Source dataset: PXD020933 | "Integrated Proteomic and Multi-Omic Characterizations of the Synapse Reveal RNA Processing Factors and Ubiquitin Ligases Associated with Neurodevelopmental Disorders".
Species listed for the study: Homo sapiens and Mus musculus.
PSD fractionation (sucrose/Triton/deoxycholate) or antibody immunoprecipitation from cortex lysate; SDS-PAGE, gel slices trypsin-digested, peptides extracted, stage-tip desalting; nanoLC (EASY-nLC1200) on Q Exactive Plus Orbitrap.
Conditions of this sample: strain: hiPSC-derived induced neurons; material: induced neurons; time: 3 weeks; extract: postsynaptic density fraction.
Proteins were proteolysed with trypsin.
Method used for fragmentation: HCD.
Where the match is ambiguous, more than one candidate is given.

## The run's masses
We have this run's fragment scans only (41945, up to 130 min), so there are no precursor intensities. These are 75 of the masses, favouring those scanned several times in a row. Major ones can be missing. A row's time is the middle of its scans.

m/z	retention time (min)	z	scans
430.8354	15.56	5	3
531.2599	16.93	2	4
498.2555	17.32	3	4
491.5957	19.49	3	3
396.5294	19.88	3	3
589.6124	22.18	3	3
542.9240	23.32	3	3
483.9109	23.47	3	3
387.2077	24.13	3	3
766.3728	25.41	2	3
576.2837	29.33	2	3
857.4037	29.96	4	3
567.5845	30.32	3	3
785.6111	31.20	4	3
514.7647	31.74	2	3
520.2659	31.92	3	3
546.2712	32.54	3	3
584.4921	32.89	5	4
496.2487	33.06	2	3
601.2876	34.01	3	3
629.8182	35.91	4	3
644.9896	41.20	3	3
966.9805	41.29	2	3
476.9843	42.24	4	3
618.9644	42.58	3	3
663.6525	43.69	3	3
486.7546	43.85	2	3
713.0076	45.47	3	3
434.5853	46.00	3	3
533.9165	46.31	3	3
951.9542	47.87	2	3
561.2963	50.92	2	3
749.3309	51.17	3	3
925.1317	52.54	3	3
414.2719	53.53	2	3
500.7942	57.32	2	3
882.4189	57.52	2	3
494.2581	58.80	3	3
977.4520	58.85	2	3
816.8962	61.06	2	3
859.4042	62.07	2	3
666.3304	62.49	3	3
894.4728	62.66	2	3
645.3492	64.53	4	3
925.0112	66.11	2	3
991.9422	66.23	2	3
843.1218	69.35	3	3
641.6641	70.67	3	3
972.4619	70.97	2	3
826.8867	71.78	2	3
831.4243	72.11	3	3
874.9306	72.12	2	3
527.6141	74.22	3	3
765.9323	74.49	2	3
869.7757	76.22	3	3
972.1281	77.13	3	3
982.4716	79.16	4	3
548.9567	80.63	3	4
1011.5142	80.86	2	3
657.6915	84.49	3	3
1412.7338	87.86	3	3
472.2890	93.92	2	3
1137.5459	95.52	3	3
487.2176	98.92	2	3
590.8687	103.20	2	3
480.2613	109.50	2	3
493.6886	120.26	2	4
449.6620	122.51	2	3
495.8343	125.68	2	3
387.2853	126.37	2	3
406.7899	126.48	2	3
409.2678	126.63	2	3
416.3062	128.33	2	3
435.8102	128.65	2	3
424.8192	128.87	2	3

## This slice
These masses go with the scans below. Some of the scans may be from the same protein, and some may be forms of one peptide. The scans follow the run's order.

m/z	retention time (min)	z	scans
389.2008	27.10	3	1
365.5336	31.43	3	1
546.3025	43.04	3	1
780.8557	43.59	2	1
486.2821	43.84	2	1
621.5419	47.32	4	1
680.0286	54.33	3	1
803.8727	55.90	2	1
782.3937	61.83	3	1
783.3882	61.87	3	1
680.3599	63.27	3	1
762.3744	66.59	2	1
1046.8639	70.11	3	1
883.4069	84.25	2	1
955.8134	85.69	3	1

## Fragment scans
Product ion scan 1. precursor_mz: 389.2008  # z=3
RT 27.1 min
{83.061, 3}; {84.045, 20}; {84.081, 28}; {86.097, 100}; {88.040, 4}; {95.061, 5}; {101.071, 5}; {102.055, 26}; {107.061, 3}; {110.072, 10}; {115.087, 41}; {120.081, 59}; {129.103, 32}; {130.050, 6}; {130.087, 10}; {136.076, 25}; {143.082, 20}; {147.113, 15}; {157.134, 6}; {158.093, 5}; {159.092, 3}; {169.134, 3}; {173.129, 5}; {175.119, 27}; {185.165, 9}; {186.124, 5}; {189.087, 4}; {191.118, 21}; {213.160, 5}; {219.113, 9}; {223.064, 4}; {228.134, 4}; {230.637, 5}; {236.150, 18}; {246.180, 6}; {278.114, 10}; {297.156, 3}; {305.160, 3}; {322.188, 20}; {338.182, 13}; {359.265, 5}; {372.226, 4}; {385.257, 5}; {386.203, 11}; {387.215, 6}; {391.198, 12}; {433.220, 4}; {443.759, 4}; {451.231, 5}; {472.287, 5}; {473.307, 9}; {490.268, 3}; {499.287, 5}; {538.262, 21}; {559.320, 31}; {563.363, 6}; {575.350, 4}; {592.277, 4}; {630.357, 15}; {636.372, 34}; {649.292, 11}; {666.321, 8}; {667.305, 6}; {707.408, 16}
Best match: GKEALESEFR
How sure: 99%
From: Exocyst complex component 7 (EXOC7, Q9UPT5)
Matched peaks:
mz,ion
175.119,y1
322.188,y2
451.231,y3
538.262,y4
667.305,y5
186.124,b2
386.203,b4
499.287,b5
158.093,y1-NH3
305.160,y2-NH3
433.220,y3-H2O
649.292,y5-H2O
297.156,b3-H2O
84.045,imm(E-H2O)
84.081,imm(K-NH3)
86.097,imm(L/I)
102.055,imm(E)
120.081,imm(F)
Probable co-eluting peptide: AAYNLVK [z=2] - b2 143.082, y1 147.113, y2 246.180, y3 359.265, y4 473.307, y5 636.372, y6 707.408

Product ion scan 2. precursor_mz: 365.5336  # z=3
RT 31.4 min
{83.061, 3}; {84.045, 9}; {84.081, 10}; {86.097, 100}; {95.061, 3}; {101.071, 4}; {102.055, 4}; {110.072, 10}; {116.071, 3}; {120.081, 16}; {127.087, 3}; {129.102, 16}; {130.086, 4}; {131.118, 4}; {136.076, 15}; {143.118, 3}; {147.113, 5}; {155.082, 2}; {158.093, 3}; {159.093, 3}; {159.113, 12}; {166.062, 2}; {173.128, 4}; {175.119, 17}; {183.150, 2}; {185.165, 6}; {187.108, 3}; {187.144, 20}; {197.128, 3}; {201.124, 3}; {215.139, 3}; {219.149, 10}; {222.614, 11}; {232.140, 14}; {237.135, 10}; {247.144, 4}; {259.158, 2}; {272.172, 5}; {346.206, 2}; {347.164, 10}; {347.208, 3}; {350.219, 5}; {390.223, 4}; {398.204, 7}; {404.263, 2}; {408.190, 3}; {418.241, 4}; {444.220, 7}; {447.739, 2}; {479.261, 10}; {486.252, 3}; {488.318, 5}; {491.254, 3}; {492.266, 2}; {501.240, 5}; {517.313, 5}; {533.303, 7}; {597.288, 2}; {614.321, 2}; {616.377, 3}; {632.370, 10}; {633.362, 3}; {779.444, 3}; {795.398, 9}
Best match: LSVYDVKDR
How sure: 99%
From: Inositol polyphosphate-4-phosphatase type I A (INPP4A, Q96PE3)
Matched peaks:
mz,ion
175.119,y1
418.241,y3
517.313,y4
259.158,y4²⁺
795.398,y6
398.204,y6²⁺
447.739,y7²⁺
491.254,y8²⁺
201.124,b2
158.093,y1-NH3
614.321,y5-H2O
173.128,a2
84.081,imm(K-NH3)
86.097,imm(L/I)
136.076,imm(Y)

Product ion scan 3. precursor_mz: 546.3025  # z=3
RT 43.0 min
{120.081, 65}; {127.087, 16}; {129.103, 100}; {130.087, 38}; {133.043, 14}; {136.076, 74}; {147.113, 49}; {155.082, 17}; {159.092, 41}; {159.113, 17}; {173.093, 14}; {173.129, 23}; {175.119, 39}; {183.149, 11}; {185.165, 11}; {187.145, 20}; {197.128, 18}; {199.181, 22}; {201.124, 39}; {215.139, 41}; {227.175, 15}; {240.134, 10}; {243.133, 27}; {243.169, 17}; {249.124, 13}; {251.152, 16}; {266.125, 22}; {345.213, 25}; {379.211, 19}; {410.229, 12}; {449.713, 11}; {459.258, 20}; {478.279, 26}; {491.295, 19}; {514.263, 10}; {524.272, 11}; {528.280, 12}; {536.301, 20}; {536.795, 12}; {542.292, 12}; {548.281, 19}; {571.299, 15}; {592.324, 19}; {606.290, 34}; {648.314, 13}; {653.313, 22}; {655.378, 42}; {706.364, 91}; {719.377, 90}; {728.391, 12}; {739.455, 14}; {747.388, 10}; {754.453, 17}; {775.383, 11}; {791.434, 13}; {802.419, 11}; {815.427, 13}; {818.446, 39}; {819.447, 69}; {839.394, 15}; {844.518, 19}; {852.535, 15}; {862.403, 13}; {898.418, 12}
Best match: HQLVGGNLVIM[+15.9949]NPTK
How sure: 99%
From: Contactin-2 (CNTN2, Q02246)
Matched peaks:
mz,ion
147.113,y1
345.213,y3
459.258,y4
606.290,y5
719.377,y6
818.446,y7
266.125,b2
379.211,b3
478.279,b4
592.324,b6
706.364,b7
819.447,b8
410.229,b8²⁺
129.103,y1-H2O
130.087,y1-NH3
542.292,y5-CH4SO
655.378,y6-CH4SO
802.419,b8-NH3

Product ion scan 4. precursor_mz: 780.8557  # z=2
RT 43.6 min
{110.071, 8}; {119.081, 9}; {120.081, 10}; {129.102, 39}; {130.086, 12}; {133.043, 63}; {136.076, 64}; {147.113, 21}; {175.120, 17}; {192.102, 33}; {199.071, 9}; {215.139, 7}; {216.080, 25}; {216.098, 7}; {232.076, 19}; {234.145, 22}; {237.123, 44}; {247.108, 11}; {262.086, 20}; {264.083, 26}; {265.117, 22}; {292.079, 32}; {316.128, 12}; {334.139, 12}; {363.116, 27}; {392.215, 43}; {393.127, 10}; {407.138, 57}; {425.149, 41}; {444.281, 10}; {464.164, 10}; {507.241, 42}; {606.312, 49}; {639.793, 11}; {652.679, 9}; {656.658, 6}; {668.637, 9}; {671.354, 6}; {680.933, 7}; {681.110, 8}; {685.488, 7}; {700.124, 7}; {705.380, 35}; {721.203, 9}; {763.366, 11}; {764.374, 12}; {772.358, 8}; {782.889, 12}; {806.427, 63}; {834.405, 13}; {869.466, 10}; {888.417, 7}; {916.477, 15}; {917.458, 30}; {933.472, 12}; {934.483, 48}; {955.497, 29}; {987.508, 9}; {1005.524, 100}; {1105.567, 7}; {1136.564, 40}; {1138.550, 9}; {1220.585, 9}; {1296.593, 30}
Best match: YTC[+57.0215]MAQTVVDSASK
How sure: 99%
From: Contactin-2 (CNTN2, Q02246)
Matched peaks:
mz,ion
147.113,y1
234.145,y2
392.215,y4
507.241,y5
606.312,y6
705.380,y7
806.427,y8
934.483,y9
1005.524,y10
1136.564,y11
1296.593,y12
265.117,b2
425.149,b3
129.102,y1-H2O
130.086,y1-NH3
916.477,y9-H2O
917.458,y9-NH3
987.508,y10-H2O
639.793,y12-H2O²⁺
247.108,b2-H2O
407.138,b3-H2O
237.123,a2
262.086,TC[+57.0215] internal
264.083,C[+57.0215]M-CO internal
292.079,C[+57.0215]M internal
363.116,C[+57.0215]MA internal
393.127,TC[+57.0215]M internal
464.164,TC[+57.0215]MA internal
133.043,imm(C(cam))
136.076,imm(Y)

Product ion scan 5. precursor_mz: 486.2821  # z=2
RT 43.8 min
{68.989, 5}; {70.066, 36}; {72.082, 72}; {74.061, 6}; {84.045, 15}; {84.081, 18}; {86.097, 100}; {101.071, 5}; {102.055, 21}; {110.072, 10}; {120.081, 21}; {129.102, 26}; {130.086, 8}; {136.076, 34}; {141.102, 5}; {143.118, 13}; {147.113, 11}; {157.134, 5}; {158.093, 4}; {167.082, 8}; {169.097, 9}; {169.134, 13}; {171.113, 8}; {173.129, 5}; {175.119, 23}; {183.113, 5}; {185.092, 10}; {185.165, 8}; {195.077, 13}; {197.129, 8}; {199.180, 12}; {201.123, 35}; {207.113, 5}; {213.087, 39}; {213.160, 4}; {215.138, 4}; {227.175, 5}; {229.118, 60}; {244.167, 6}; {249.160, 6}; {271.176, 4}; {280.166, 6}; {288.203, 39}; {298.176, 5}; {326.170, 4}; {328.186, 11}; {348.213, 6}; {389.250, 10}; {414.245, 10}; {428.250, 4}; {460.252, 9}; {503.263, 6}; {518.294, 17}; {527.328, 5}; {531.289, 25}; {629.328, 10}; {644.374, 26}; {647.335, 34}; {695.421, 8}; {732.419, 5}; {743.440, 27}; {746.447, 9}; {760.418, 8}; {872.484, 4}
Best match: VEVLAGDLR
How sure: 99%
From: Contactin-2 (CNTN2, Q02246)
Matched peaks:
mz,ion
175.119,y1
288.203,y2
460.252,y4
531.289,y5
644.374,y6
743.440,y7
872.484,y8
229.118,b2
328.186,b3
158.093,y1-NH3
271.176,y2-NH3
201.123,a2
185.165,VL-CO internal
213.160,VL internal
72.082,imm(V)
84.045,imm(E-H2O)
86.097,imm(L/I)
102.055,imm(E)

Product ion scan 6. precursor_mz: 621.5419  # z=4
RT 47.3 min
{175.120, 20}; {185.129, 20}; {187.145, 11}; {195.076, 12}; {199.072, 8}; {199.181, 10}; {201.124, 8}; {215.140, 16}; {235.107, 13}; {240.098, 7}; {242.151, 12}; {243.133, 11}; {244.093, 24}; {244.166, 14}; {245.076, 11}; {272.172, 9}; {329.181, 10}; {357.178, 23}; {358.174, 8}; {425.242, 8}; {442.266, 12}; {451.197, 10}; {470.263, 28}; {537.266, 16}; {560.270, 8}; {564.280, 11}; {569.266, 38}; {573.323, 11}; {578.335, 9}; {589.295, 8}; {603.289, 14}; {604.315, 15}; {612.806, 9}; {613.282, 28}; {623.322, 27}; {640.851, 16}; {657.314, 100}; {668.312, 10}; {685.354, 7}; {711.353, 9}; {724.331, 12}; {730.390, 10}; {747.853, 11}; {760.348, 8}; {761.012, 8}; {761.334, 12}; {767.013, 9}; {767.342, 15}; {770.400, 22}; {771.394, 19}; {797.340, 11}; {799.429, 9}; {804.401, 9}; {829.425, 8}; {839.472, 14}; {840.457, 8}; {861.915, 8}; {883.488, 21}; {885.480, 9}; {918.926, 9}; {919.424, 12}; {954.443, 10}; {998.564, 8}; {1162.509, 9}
Best match: ALEDFADNIKNDPDKEYNM[+15.9949]PK
How sure: 90%
From: Exocyst complex component 7 (EXOC7, Q9UPT5)
Matched peaks:
mz,ion
244.166,y2
668.312,y5
797.340,y6
569.266,y9²⁺
747.853,y12²⁺
804.401,y13²⁺
918.926,y15²⁺
954.443,y16²⁺
767.013,y19³⁺
185.129,b2
537.266,y9-CH4SO²⁺
560.270,y9-H2O²⁺
767.342,y19³⁺ 13C
919.424,y15²⁺ 13C
Probable co-eluting peptide: GGEILIPC[+57.0215]QPR [z=2] - y1 175.120, b3 244.093, y2 272.172, b4 357.178, b5 470.263, y5 657.314, y6 770.400, y7 883.488

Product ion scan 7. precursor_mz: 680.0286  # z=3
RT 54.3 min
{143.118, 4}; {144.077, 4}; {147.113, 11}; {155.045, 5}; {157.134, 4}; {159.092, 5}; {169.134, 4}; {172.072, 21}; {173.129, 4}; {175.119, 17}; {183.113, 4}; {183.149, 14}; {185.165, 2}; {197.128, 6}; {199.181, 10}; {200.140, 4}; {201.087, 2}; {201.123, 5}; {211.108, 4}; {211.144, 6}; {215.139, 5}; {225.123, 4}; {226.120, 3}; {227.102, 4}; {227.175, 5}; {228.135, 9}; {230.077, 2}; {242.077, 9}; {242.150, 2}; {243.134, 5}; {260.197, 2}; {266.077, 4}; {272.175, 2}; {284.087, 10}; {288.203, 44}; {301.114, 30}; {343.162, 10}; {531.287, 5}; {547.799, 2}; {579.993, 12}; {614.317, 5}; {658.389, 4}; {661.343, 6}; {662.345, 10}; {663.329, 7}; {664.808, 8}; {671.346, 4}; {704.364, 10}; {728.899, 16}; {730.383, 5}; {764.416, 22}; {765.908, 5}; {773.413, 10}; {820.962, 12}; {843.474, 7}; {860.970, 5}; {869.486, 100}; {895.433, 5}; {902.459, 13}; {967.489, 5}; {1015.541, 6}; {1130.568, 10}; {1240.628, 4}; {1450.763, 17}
Against scan 5, this peptide measures about 1066.51 Da heavier. Shared peaks include scan 5's y1, y2 and y5.
Best match: NGEPLASQNRVEVLAGDLR
How sure: 90%
From: Contactin-2 (CNTN2, Q02246)
Matched peaks:
mz,ion
175.119,y1
288.203,y2
531.287,y5
728.899,y13²⁺
764.416,y14²⁺
820.962,y15²⁺
869.486,y16²⁺
579.993,y16³⁺
172.072,b2
301.114,b3
860.970,y16-NH3²⁺
155.045,b2-NH3
284.087,b3-NH3
144.077,a2
183.149,PL-CO internal
211.144,PL internal
227.102,EP internal
242.150,LAG internal

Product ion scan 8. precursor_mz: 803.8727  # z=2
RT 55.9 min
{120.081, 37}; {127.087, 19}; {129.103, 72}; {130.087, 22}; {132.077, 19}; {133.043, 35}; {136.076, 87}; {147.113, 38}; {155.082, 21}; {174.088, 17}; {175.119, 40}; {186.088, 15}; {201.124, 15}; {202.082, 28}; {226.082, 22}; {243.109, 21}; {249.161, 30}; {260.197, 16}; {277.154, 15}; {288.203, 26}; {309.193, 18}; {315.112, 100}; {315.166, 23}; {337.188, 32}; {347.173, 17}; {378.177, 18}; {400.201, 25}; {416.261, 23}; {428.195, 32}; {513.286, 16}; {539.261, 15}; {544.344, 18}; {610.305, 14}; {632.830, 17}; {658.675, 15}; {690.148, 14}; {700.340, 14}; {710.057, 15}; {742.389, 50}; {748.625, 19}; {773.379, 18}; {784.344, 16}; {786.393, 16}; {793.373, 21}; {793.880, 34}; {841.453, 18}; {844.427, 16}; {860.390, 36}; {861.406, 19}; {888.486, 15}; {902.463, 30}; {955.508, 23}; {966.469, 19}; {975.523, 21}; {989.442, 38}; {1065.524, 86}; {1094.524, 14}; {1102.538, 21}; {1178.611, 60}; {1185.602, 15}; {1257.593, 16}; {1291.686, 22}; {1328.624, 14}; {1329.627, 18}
Best match: NQDFM[+15.9949]NVYYQIR
How sure: 99%
From: Exocyst complex component 7 (EXOC7, Q9UPT5)
Matched peaks:
mz,ion
175.119,y1
288.203,y2
416.261,y3
742.389,y5
841.453,y6
955.508,y7
1102.538,y8
243.109,b2
1185.602,y9-CH4SO
226.082,b2-NH3
120.081,imm(F)
136.076,imm(Y)
Probable co-eluting peptide: GPC[+57.0215]IIYNEDNGIIK [z=2] - y1 147.113, b2 155.082, y2 260.197, b3 315.112, b4 428.195, y5 544.344, y8 902.463, y9 1065.524, y10 1178.611, y11 1291.686

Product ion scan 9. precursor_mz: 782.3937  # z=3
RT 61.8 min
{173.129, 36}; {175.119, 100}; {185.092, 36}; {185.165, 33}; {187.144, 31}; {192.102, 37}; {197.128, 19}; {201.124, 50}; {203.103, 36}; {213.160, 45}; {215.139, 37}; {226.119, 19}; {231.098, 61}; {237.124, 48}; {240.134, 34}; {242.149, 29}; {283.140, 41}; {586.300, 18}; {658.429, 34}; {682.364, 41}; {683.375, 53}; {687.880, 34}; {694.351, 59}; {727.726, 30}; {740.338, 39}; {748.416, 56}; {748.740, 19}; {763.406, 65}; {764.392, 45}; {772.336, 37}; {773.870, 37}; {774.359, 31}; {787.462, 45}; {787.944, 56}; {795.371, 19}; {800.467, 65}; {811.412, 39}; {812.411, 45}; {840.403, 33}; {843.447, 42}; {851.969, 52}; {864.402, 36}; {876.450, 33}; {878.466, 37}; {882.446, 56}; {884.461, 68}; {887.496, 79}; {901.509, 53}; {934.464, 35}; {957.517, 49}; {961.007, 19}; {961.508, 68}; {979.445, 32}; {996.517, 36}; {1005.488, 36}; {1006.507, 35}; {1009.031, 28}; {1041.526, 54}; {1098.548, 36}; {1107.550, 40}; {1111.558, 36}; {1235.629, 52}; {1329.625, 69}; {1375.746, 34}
Best match: YTC[+57.0215]M[+15.9949]AQTVVDSASKEATVLVR
How sure: 90%
From: Contactin-2 (CNTN2, Q02246)
Matched peaks:
mz,ion
175.119,y1
658.429,y6
787.462,y7
687.880,y13²⁺
787.944,y15²⁺
851.969,y16²⁺
887.496,y17²⁺
961.007,y18²⁺
694.351,y19³⁺
843.447,y16-NH3²⁺
237.124,a2

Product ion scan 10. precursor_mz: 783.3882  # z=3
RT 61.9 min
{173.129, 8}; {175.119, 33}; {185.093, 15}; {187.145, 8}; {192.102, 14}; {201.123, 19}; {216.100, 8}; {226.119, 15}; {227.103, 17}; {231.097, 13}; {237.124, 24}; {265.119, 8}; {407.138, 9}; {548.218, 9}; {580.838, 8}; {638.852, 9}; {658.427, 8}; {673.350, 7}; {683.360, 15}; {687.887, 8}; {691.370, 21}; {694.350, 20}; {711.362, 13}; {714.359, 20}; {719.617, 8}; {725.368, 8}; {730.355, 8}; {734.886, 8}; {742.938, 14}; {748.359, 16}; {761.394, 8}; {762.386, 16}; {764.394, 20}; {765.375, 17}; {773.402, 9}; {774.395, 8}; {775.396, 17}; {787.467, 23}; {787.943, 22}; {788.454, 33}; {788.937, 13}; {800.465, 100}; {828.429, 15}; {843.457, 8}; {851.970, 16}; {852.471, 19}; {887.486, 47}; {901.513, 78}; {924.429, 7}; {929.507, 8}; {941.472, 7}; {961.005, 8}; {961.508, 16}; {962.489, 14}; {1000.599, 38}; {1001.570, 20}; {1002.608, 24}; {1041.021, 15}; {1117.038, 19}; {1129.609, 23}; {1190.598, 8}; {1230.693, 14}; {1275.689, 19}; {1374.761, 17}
Best match: YTC[+57.0215]M[+15.9949]AQTVVDSASKEATVLVR via the M+3 peak
How sure: 99%
From: Contactin-2 (CNTN2, Q02246)
Matched peaks:
mz,ion
175.119,y1
658.427,y6
787.467,y7
1002.608,y9
580.838,y11²⁺
1275.689,y12
1374.761,y13
687.887,y13²⁺
787.943,y15²⁺
851.970,y16²⁺
887.486,y17²⁺
961.005,y18²⁺
1041.021,y19²⁺
694.350,y19³⁺
265.119,b2
843.457,y16-NH3²⁺
407.138,b3-H2O
237.124,a2
852.471,y16²⁺ 13C
961.508,y18²⁺ 13C

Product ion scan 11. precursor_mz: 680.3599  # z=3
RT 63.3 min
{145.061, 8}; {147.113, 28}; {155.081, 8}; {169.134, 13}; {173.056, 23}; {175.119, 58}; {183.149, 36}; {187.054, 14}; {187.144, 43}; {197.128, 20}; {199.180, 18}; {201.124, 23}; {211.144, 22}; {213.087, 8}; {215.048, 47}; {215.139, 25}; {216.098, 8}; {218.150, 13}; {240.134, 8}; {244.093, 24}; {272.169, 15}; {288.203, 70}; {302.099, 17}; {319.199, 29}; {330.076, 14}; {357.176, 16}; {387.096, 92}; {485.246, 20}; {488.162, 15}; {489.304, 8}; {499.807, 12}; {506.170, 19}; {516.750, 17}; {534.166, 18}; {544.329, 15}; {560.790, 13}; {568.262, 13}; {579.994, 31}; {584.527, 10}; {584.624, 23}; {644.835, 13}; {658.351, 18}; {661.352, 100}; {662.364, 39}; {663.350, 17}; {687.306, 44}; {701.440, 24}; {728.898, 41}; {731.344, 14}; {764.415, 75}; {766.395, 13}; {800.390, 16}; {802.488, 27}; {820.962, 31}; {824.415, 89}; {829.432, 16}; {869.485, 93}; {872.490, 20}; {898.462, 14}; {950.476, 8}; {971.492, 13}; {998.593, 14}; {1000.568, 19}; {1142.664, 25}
Compared with scan 7, the neutral mass is about 0.99 Da heavier. The peaks in common include that scan's y1, y2, y13²⁺, y14²⁺, y15²⁺, y16²⁺ and y16³⁺.
Best match: N[+0.9840]GEPLASQNRVEVLAGDLR
How sure: 90%
From: Contactin-2 (CNTN2, Q02246)
Matched peaks:
mz,ion
175.119,y1
288.203,y2
872.490,y8
728.898,y13²⁺
764.415,y14²⁺
820.962,y15²⁺
869.485,y16²⁺
579.994,y16³⁺
173.056,b2
302.099,b3
145.061,a2
244.093,AGD internal
357.176,LAGD internal

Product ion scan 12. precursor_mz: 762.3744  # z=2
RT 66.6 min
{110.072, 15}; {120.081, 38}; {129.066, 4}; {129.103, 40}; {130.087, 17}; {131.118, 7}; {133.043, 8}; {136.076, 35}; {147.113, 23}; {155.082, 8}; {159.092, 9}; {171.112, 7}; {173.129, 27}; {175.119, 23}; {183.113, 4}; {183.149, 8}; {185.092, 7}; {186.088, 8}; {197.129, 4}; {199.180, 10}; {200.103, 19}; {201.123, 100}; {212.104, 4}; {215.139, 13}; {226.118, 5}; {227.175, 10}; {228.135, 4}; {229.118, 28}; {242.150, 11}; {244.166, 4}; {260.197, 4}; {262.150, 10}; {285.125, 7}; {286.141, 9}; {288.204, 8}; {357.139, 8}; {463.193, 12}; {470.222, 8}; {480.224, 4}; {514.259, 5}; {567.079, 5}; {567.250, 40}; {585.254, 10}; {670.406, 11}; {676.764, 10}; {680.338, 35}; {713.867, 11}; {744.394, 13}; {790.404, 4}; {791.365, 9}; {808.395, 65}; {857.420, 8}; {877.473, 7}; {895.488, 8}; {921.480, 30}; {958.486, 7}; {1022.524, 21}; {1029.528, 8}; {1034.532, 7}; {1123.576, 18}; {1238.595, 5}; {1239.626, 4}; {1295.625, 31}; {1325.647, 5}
Best match: DIGDTTIQLSW[+31.9898]SR
How sure: 90%
From: Contactin-2 (CNTN2, Q02246)
Matched peaks:
mz,ion
175.119,y1
262.150,y2
480.224,y3
567.250,y4
680.338,y5
808.395,y6
921.480,y7
1022.524,y8
1123.576,y9
1238.595,y10
1295.625,y11
229.118,b2
286.141,b3
463.193,y3-NH3
791.365,y6-NH3
585.254,b6-H2O
201.123,a2
171.112,IG internal
197.129,TI-H2O internal
215.139,TI internal
242.150,IQ internal
159.092,imm(W)

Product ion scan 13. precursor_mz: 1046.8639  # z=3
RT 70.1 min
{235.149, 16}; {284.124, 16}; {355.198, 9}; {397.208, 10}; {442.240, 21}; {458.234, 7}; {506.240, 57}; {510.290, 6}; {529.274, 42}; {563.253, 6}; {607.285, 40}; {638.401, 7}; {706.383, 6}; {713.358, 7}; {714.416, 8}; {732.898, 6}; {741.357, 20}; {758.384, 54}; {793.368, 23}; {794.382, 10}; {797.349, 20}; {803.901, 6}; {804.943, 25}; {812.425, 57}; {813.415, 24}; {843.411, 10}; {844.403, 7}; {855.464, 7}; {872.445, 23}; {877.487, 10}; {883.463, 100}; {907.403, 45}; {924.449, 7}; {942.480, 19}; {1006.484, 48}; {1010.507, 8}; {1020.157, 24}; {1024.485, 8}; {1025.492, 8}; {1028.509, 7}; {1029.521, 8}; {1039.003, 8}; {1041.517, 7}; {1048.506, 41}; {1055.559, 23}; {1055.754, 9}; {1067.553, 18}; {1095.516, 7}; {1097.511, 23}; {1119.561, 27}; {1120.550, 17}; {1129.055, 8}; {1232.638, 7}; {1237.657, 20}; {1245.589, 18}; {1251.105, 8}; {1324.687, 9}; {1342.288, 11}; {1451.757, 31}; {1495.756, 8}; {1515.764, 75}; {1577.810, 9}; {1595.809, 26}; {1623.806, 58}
Best match: TREAAPSVAPSGLSGGGGAPGELIVNWTPM[+15.9949]SR
How sure: 99%
From: Contactin-2 (CNTN2, Q02246)
Matched peaks:
mz,ion
506.240,y4
607.285,y5
793.368,y6
907.403,y7
1006.484,y8
1119.561,y9
1232.638,y10
1515.764,y13
758.384,y13²⁺
458.234,b4
529.274,b5
713.358,b7
812.425,b8
883.463,b9
442.240,b9²⁺
1067.553,b11
1237.657,b13
1324.687,b14
1495.756,b17
1623.806,b19
1010.507,b23²⁺
843.411,y7-CH4SO
942.480,y8-CH4SO
1055.559,y9-CH4SO
1451.757,y13-CH4SO
813.415,y15-H2O²⁺
803.901,b19-NH3²⁺
855.464,a9
1595.809,a19
284.124,PGE internal
355.198,APSV internal
397.208,PGEL internal
510.290,PGELI internal

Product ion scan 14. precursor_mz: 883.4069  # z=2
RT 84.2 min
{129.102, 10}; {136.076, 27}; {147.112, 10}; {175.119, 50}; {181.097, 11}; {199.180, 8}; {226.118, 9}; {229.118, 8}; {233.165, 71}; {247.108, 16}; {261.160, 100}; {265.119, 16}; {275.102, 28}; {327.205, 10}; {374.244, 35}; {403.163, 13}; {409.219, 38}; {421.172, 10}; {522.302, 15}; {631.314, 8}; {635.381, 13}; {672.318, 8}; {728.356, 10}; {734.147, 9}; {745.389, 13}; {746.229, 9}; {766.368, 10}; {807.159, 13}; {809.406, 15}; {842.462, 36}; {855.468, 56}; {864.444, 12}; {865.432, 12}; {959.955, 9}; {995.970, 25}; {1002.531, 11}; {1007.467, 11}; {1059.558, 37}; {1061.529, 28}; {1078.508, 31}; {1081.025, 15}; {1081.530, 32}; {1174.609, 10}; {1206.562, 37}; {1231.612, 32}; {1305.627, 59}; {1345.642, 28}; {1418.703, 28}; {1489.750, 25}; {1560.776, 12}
Best match: EYQNGDGFGYLLSFR
How sure: 90%
From: Contactin-2 (CNTN2, Q02246)
Matched peaks:
mz,ion
175.119,y1
409.219,y3
522.302,y4
635.381,y5
855.468,y7
1002.531,y8
1059.558,y9
1174.609,y10
1231.612,y11
1345.642,y12
421.172,b3
728.356,y13-H2O²⁺
275.102,b2-H2O
403.163,b3-H2O
265.119,a2
136.076,imm(Y)

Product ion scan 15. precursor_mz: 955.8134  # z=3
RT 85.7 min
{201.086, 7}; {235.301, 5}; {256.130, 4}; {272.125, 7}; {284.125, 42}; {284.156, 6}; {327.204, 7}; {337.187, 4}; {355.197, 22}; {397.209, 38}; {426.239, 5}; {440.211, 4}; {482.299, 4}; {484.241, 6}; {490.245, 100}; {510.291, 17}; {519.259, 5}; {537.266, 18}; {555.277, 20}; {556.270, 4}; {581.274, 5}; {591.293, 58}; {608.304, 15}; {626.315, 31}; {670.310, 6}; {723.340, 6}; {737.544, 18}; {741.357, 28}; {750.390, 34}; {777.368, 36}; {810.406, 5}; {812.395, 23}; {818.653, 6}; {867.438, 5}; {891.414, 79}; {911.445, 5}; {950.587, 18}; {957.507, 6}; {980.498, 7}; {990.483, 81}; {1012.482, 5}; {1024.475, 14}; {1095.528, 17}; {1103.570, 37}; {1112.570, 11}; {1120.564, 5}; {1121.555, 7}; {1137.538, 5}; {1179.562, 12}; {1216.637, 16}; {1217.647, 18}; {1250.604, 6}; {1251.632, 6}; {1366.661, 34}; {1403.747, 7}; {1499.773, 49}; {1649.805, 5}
Best match: EAAPSVAPSGLSGGGGAPGELIVNWTPMSR
How sure: 90%
From: Contactin-2 (CNTN2, Q02246)
Matched peaks:
mz,ion
490.245,y4
591.293,y5
777.368,y6
891.414,y7
990.483,y8
1103.570,y9
1216.637,y10
1499.773,y13
750.390,y13²⁺
1120.564,y23²⁺
201.086,b2
272.125,b3
555.277,b6
626.315,b7
810.406,b9
980.498,b11
1366.661,b17
537.266,b6-H2O
608.304,b7-H2O
256.130,APS internal
284.125,PGE internal
327.204,IVN internal
355.197,APSV internal
397.209,PGEL internal
510.291,PGELI internal
1217.647,y10 13C

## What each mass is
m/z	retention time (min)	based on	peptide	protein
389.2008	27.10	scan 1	GKEALESEFR	EXOC7
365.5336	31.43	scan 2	LSVYDVKDR	INPP4A
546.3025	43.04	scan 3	HQLVGGNLVIM[+15.9949]NPTK	CNTN2
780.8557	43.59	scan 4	YTC[+57.0215]MAQTVVDSASK	CNTN2
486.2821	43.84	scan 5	VEVLAGDLR	CNTN2
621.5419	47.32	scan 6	ALEDFADNIKNDPDKEYNM[+15.9949]PK	EXOC7
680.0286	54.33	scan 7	NGEPLASQNRVEVLAGDLR	CNTN2
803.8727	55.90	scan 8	NQDFM[+15.9949]NVYYQIR	EXOC7
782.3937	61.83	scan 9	YTC[+57.0215]M[+15.9949]AQTVVDSASKEATVLVR	CNTN2
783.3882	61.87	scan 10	YTC[+57.0215]M[+15.9949]AQTVVDSASKEATVLVR via the M+3 peak	CNTN2
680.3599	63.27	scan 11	N[+0.9840]GEPLASQNRVEVLAGDLR	CNTN2
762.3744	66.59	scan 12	DIGDTTIQLSW[+31.9898]SR	CNTN2
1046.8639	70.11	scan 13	TREAAPSVAPSGLSGGGGAPGELIVNWTPM[+15.9949]SR	CNTN2
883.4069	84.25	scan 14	EYQNGDGFGYLLSFR	CNTN2
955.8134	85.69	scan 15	EAAPSVAPSGLSGGGGAPGELIVNWTPMSR	CNTN2

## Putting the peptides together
- Scans 1, 6 and 8: 3 peptides of Exocyst complex component 7 (EXOC7, Q9UPT5). These scans cover residues 146-155, 212-223 and 475-495 of its 735 residues.
- Scans 3, 4, 5, 7, 9, 10, 11, 12, 13, 14 and 15: 9 peptides of Contactin-2 (CNTN2, Q02246). These scans cover residues 88-102, 363-381, 585-605, 618-630 and 705-751 of its 1040 residues.